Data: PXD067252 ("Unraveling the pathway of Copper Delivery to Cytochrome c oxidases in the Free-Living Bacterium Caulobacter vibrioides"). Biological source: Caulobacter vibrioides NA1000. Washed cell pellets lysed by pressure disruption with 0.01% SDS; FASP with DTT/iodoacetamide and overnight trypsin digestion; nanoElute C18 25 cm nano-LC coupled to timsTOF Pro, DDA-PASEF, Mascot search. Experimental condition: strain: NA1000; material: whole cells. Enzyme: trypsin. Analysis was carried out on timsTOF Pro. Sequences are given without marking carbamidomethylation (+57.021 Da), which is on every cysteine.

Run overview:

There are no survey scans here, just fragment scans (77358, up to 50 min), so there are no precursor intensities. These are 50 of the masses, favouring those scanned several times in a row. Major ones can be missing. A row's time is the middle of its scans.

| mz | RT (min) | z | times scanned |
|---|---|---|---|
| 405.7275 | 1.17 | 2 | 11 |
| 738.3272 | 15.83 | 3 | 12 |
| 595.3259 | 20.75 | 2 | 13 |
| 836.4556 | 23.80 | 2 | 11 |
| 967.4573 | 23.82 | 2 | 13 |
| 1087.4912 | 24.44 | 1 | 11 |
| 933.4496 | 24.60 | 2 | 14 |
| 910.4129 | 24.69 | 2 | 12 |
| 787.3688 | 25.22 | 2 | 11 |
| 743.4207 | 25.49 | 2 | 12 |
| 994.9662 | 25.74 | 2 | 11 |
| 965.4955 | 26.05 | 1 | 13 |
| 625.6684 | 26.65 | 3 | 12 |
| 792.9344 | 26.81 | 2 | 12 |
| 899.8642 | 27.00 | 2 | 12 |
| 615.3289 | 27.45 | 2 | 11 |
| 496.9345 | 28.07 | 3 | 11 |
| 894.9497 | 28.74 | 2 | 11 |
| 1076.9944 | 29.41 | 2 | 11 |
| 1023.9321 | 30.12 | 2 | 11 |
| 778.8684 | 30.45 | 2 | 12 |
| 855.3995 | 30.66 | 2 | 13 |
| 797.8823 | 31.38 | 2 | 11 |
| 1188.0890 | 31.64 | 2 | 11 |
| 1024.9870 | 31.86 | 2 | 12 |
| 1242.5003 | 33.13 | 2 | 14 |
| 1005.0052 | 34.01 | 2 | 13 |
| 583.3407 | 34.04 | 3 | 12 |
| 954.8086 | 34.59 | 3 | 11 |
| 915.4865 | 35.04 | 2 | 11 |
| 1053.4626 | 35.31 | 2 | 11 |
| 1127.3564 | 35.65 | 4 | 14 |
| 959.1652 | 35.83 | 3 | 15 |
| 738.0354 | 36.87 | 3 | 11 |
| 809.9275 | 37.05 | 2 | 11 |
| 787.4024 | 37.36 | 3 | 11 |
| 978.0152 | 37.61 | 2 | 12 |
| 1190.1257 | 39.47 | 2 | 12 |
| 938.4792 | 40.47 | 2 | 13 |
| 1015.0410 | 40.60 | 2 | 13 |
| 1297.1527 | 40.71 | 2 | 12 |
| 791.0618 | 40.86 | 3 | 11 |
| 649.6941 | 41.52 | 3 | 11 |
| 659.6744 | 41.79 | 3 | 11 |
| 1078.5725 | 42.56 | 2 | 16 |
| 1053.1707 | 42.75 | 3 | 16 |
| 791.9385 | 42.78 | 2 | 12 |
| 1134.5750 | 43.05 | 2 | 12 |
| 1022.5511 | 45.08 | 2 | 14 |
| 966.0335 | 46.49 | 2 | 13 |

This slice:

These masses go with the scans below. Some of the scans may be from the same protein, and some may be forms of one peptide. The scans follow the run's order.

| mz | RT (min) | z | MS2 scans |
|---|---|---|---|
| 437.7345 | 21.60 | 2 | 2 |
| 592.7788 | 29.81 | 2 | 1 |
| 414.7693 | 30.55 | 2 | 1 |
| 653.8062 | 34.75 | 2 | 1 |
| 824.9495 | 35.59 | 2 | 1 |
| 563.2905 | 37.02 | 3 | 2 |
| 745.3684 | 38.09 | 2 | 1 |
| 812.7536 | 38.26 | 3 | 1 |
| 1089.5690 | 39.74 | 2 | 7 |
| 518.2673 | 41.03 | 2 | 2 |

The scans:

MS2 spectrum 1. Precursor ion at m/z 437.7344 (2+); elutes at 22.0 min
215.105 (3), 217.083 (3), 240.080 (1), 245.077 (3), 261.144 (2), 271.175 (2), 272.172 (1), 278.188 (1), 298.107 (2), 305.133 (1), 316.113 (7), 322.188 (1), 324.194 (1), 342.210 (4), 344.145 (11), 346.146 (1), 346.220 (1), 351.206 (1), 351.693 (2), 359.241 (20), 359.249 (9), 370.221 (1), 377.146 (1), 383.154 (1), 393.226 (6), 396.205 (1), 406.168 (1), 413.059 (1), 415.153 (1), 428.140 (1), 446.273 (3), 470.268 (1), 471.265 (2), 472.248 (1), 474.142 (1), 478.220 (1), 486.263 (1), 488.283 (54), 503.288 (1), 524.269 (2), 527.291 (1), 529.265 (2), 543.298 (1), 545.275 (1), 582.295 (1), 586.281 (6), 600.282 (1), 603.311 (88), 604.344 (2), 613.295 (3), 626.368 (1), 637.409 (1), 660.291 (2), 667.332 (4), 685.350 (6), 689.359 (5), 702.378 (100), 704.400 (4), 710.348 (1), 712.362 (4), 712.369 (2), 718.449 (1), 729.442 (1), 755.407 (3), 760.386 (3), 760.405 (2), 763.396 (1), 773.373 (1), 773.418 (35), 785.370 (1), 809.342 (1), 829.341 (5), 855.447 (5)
Peak identities: y_6 = 702.378 | y_5 = 603.311 | y_4 = 488.283 | y_7 = 773.418 | y_3 = 359.241 | internal-VDE = 344.145 | internal-DEA = 316.113 | y_6-NH3 = 685.350 | y_5-NH3 = 586.281 | y_3-NH3 = 342.210 | internal-VD = 215.105 | y_7-H2O = 755.407 | internal-DE = 245.077 | internal-DE-CO = 217.083 | y_6 2+ = 351.693 | y_2-NH3 = 271.175 | y_4-H2O = 470.268
Leading candidate: TAVDEALR (0.99)

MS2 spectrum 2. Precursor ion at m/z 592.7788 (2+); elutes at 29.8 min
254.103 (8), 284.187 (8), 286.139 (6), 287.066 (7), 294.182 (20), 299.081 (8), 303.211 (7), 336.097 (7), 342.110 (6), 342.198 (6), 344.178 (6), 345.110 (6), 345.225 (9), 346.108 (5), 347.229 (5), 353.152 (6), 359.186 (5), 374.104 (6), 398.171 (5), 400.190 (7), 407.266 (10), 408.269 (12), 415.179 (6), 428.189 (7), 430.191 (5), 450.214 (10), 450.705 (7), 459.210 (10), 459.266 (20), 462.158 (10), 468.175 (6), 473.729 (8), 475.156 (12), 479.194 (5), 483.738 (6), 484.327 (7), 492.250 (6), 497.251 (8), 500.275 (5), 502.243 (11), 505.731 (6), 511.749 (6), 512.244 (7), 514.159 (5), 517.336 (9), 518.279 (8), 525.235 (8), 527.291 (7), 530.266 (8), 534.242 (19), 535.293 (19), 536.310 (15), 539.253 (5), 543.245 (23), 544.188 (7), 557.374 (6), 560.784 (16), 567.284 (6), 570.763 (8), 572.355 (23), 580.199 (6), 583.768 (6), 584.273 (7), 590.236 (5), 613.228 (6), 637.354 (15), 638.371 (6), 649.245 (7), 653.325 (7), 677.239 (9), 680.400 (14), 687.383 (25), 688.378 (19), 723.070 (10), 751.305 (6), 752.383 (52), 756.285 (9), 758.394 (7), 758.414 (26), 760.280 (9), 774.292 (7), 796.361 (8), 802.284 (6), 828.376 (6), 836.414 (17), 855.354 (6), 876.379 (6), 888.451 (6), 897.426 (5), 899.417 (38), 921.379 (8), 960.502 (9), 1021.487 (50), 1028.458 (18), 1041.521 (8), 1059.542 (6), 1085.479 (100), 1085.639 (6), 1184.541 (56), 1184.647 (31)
Peak identities: y_9 = 1085.479 | y_6 = 752.383 | y_9-CH4SO = 1021.487 | y_7 = 899.417 | y_9 2+ = 543.245 | y_2 = 294.182 | y_9-H2O 2+ = 534.242 | y_8 = 1028.458 | y_5 = 637.354 | y_4 = 536.310 | internal-DTEL = 459.210 | y_3 = 407.266 | y_7 2+ = 450.214 | b_7-H2O = 760.280 | b_6 = 649.245 | prec-NH3 2+ = 584.273 | prec-H2O 2+ = 583.768 | y_8-H2O 2+ = 505.731 | b_3 = 286.139
Leading candidate: VGEM[Oxidation]DTELFK (0.99)

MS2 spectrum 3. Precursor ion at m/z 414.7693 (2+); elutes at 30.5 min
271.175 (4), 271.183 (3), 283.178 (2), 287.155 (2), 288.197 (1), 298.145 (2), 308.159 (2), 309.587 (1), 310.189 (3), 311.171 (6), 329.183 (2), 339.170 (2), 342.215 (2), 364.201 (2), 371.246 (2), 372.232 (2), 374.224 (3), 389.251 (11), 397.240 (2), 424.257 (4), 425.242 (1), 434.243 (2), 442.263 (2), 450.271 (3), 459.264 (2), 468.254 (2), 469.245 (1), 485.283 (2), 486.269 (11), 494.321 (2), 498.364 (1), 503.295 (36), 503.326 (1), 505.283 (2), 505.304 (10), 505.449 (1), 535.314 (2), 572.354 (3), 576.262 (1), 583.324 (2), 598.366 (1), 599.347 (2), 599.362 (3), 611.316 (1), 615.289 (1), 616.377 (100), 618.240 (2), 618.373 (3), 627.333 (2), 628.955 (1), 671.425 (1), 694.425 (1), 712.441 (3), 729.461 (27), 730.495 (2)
Peak identities: y_5 = 616.377 | y_4 = 503.295 | y_6 = 729.461 | y_4-NH3 = 486.269 | y_3 = 389.251 | internal-LNT-H2O = 311.171 | y_2-NH3 = 271.175 | y_6-NH3 = 712.441 | internal-LNT = 329.183 | internal-LLNT = 442.263 | y_3-H2O = 371.246 | y_5-NH3 = 599.347 | y_4-H2O = 485.283 | y_5-H2O = 598.366
Leading candidate: VLLNTLR (0.99)

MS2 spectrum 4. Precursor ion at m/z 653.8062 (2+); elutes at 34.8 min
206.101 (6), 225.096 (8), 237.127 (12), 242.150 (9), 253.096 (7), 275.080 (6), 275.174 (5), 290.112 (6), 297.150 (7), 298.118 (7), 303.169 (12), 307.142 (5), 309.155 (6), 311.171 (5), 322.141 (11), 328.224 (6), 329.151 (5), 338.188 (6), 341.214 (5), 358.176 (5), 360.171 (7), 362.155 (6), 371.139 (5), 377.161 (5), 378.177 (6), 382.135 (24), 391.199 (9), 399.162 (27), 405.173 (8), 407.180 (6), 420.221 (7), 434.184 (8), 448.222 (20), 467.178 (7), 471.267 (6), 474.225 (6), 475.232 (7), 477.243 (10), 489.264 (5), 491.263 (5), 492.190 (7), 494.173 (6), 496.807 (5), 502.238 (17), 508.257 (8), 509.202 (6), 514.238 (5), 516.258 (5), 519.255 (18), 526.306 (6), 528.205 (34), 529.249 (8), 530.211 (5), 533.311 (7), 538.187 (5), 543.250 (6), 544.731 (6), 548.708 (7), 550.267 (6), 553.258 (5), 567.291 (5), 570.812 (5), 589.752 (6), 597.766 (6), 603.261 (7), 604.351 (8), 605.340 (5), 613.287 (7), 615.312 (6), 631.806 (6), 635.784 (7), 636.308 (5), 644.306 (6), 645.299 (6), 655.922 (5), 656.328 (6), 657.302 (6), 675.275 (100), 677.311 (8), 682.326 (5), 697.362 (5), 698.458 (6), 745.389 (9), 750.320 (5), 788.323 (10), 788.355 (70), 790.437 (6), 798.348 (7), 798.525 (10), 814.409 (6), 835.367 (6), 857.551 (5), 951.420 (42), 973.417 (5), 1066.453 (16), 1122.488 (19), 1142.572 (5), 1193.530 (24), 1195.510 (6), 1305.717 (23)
Peak identities: y_5 = 675.275 | y_6 = 788.355 | y_7 = 951.420 | y_4 = 528.205 | y_3 = 399.162 | y_3-NH3 = 382.135 | y_10 = 1193.530 | internal-GNYL = 448.222 | y_9 = 1122.488 | b_5 = 519.255 | b_3 = 242.150 | internal-NYL = 391.199 | y_2-H2O = 253.096 | b_6-NH3 = 615.312 | b_4-H2O = 338.188 | prec-NH3 2+ = 645.299 | a_5 = 491.263
Leading candidate: LAGNYLFEQHD (0.99)

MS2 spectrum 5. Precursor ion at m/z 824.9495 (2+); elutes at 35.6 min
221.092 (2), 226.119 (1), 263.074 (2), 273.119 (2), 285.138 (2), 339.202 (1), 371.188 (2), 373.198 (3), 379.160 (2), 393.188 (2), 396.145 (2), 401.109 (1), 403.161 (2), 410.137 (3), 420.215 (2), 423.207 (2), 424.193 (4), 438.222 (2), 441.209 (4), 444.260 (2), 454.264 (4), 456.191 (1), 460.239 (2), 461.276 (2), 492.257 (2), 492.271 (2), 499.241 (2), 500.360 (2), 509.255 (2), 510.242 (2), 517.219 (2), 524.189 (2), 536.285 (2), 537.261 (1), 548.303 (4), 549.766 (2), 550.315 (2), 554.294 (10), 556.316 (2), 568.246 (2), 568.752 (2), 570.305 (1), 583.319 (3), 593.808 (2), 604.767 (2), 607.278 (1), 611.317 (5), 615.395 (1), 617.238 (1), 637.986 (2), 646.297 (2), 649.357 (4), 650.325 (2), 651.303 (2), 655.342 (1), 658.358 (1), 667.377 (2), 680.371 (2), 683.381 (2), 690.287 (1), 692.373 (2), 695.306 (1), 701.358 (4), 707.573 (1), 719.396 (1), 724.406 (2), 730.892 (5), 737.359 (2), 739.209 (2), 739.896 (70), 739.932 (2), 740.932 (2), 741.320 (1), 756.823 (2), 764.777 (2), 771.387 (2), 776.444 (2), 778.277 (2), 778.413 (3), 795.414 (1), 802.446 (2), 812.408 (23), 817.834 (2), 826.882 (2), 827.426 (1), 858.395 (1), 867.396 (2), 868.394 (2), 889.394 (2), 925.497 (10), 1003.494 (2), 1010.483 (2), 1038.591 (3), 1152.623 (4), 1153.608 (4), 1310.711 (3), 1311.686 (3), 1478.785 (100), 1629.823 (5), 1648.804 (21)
Peak identities: y_15 = 1478.785 | y_15 2+ = 739.896 | y_8 = 812.408 | y_9 = 925.497 | internal-PAGTNI = 554.294 | y_15-H2O 2+ = 730.892 | b_7 = 611.317 | y_11 = 1152.623 | y_7 = 649.357 | internal-PAGTN = 441.209 | y_6 = 548.303 | a_7 = 583.319 | y_10 = 1038.591 | y_13 = 1310.711 | y_5 = 461.276 | b_8 = 724.406 | internal-GTN = 273.119 | b_4 = 339.202 | internal-PAG = 226.119
Leading candidate: GIPAGTNIIYTSSVAGK (0.99)

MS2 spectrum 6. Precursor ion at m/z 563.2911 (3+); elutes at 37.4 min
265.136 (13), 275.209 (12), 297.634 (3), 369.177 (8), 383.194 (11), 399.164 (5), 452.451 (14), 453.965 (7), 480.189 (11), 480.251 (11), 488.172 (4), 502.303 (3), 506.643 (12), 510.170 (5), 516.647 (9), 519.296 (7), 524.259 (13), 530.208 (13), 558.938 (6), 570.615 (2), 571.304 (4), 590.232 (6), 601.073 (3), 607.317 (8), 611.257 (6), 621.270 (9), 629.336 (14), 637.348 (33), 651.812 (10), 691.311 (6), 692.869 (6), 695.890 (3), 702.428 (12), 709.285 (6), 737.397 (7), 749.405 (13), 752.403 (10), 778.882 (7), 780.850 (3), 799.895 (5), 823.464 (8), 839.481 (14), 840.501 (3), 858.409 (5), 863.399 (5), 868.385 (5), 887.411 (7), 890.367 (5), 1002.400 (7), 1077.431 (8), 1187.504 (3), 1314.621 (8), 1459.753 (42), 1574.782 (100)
Peak identities: y_12 = 1574.782 | y_11 = 1459.753 | y_9 2+ = 637.348 | y_2 = 275.209 | y_5 = 702.428 | y_12-H2O 2+ = 778.882 | y_10-H2O 2+ = 692.869
Leading candidate: IDGEWFTHQWLKK (0.99)

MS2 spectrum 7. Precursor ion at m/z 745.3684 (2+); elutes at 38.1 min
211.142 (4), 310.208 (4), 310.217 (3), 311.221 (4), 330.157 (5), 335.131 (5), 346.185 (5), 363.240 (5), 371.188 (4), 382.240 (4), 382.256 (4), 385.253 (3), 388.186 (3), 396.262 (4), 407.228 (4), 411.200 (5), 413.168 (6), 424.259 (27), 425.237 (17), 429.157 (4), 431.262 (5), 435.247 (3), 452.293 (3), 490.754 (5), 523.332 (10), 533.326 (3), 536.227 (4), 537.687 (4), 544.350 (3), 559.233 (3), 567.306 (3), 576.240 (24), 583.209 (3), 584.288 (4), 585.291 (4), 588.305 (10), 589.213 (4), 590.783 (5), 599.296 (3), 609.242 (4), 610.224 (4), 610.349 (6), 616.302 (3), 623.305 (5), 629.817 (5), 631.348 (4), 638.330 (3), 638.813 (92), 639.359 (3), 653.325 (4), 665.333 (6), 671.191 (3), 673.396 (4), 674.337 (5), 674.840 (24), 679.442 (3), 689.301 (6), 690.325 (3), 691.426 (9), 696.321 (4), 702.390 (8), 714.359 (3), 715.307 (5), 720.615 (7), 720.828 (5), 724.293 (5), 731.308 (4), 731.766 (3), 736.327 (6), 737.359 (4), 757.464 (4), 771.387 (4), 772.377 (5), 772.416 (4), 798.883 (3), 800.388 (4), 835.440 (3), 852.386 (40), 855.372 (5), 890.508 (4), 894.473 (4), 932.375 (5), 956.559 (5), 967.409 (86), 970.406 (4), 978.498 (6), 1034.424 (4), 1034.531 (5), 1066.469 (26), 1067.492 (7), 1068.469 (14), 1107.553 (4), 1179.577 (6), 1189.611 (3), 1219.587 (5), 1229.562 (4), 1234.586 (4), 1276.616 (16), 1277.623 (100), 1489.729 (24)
Peak identities: y_11 2+ = 638.813 | y_8 = 967.409 | y_7 = 852.386 | b_5 = 424.259 | y_9 = 1066.469 | y_5 = 576.240 | prec = 1489.729 | y_11 = 1276.616 | b_6 = 523.332 | internal-PLVDY = 588.305 | y_10 = 1179.577 | y_12-H2O 2+ = 665.333 | y_3 = 346.185 | y_11-H2O 2+ = 629.817 | y_12 2+ = 674.337 | a_5 = 396.262
Leading candidate: AAAPLVDYLDDNGR (0.99)

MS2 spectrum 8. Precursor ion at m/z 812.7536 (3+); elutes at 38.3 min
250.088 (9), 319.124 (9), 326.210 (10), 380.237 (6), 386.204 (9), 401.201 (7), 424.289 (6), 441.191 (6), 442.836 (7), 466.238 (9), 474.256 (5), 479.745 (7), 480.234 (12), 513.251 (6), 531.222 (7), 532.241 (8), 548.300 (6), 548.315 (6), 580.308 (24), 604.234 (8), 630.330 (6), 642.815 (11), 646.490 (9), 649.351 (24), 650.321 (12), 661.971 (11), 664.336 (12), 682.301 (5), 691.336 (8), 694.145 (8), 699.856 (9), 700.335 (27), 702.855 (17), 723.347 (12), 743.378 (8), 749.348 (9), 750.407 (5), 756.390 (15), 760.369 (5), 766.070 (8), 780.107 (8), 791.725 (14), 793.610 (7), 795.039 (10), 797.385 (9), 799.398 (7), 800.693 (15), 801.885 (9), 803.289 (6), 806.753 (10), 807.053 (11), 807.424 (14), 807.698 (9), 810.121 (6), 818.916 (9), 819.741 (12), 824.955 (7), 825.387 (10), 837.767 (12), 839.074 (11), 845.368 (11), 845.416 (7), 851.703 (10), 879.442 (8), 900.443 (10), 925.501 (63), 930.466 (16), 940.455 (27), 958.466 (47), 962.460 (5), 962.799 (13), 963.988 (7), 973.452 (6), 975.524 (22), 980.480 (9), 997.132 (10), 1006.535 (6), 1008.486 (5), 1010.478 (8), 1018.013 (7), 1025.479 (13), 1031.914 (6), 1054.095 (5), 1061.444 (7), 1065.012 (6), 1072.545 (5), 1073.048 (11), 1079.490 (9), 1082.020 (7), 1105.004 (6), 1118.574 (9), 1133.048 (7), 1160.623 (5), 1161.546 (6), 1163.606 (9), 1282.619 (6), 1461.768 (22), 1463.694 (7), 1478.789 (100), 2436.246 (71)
Against scan 5, this peptide measures about 787.35 Da heavier. Shared peaks include scan 5's y_6, y_7, y_9 and y_15.
Peak identities: y_15 = 1478.789 | prec = 2436.246 | y_9 = 925.501 | b_9 = 958.466 | b_9-H2O = 940.455 | y_7 = 649.351 | y_15-NH3 = 1461.768 | a_9 = 930.466 | b_15 2+ = 756.390 | b_21-NH3 2+ = 1073.048 | b_8 = 845.368 | b_13 2+ = 642.815 | prec-H2O 3+ = 806.753 | internal-GTNI = 386.204 | b_5 = 604.234 | b_14-NH3 2+ = 691.336 | b_9 2+ = 479.745 | y_17 2+ = 824.955 | y_6 = 548.300 | b_21-H2O 2+ = 1072.545
Leading candidate: EKN[Deamidated]CAALGIPAGTNIIYTSSVAGK (0.85)

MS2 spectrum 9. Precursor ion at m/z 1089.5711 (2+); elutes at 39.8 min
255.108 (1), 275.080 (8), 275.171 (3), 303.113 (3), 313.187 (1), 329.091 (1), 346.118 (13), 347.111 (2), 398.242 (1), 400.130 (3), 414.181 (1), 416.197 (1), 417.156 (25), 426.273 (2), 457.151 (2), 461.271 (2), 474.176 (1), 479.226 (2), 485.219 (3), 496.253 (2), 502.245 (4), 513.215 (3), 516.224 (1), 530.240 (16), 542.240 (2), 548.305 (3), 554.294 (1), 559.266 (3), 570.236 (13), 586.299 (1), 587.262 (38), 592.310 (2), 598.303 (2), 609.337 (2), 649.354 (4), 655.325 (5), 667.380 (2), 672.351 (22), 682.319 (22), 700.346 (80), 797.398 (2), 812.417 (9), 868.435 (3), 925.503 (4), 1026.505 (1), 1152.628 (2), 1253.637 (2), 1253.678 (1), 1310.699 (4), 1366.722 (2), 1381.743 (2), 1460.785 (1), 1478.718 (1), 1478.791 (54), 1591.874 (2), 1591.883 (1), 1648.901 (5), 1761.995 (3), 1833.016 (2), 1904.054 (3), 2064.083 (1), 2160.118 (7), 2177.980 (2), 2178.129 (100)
Against scan 5, this peptide measures about 529.24 Da heavier. Recurring here: scan 5's y_5, y_6, y_7, y_8, y_9, y_11, y_13 and y_15. Shifted by that mass: that scan's b_4 to 868.435 (b_9 here), b_8 to 1253.637 (b_13 here).
Peak identities: prec = 2178.129 | b_7 = 700.346 | y_15 = 1478.791 | b_6 = 587.262 | b_4 = 417.156 | a_7 = 672.351 | b_5 = 530.240 | b_3 = 346.118 | b_6-NH3 = 570.236 | y_8 = 812.417 | b_2 = 275.080 | y_17 = 1648.901 | y_9 = 925.503 | y_7 = 649.354 | y_13 = 1310.699 | a_5 = 502.245 | b_9 = 868.435 | a_6 = 559.266 | b_4-NH3 = 400.130 | y_3 = 275.171 | b_5-NH3 = 513.215 | y_6 = 548.305 | y_20 = 1904.054 | internal-CAA = 303.113 | y_16 = 1591.874 | y_11 = 1152.628 | y_19 = 1833.016 | b_13 = 1253.637 | y_5 = 461.271 | b_8 = 797.398 | b_14 = 1366.722 | y_14 = 1381.743 | internal-PAGTNI = 554.294 | y_12 = 1253.678 | b_3-NH3 = 329.091 | internal-AALG = 313.187 | b_11 = 1026.505 | y_15-H2O = 1460.785 | internal-CAAL = 416.197 | y_21 = 2064.083
Leading candidate: NCAALGIPAGTNIIYTSSVAGK (0.99)

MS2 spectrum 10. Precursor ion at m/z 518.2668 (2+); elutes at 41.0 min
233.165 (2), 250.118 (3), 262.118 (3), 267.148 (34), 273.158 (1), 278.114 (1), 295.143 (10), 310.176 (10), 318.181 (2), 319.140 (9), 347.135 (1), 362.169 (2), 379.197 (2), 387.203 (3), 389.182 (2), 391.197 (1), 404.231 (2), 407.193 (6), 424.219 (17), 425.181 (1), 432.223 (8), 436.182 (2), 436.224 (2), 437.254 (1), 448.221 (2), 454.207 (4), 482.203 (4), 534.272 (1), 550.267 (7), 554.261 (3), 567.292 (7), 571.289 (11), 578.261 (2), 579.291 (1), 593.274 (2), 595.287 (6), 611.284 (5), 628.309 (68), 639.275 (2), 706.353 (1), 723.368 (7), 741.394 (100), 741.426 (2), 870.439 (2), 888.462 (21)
Peak identities: y_6 = 741.394 | y_5 = 628.309 | a_2 = 267.148 | y_7 = 888.462 | y_3 = 424.219 | y_4 = 571.289 | y_2 = 310.176 | b_2 = 295.143 | internal-GFN = 319.140 | internal-LGFN = 432.223 | y_3-NH3 = 407.193 | y_5-NH3 = 611.284 | internal-GFNY = 482.203 | internal-FN = 262.118 | internal-NY-CO = 250.118 | y_4-NH3 = 554.261 | internal-FLG = 318.181 | y_7-NH3 2+ = 436.224 | internal-FNY = 425.181 | internal-NY = 278.114
Leading candidate: FFLGFNYK (0.99)

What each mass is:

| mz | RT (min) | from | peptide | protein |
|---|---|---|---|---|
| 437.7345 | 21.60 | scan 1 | TAVDEALR | dapD |
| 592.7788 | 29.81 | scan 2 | VGEM[Oxidation]DTELFK | hisB |
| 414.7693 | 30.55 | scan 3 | VLLNTLR | Methyltransferase (A0A0H3C980) |
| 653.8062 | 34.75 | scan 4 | LAGNYLFEQHD | TonB-dependent receptor (Q9A430) |
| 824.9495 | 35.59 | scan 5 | GIPAGTNIIYTSSVAGK | TonB-dependent receptor (Q9A430) |
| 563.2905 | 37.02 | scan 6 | IDGEWFTHQWLKK | dapD |
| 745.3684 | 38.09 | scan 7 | AAAPLVDYLDDNGR | Methyltransferase (A0A0H3C980) |
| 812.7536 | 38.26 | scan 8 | EKN[Deamidated]CAALGIPAGTNIIYTSSVAGK | TonB-dependent receptor (Q9A430) |
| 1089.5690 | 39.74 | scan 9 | NCAALGIPAGTNIIYTSSVAGK | TonB-dependent receptor (Q9A430) |
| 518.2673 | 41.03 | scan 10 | FFLGFNYK | TonB-dependent receptor (Q9A430) |

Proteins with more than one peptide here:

- Scans 1 and 6: 2 peptides of 2,3,4,5-tetrahydropyridine-2,6-dicarboxylate N-succinyltransferase (dapD, Q9ABE7). These scans cover residues 28-35 and 48-60 of its 276 residues.
- Scans 3 and 7: 2 peptides of Methyltransferase (CCNA_01978, A0A0H3C980). These scans cover residues 3-9 and 93-106 of its 283 residues.
- Scans 4, 5, 8, 9 and 10: 5 peptides of TonB-dependent receptor (CC_3013, Q9A430). These scans cover residues 808-831, 960-970 and 1097-1104 of its 1105 residues.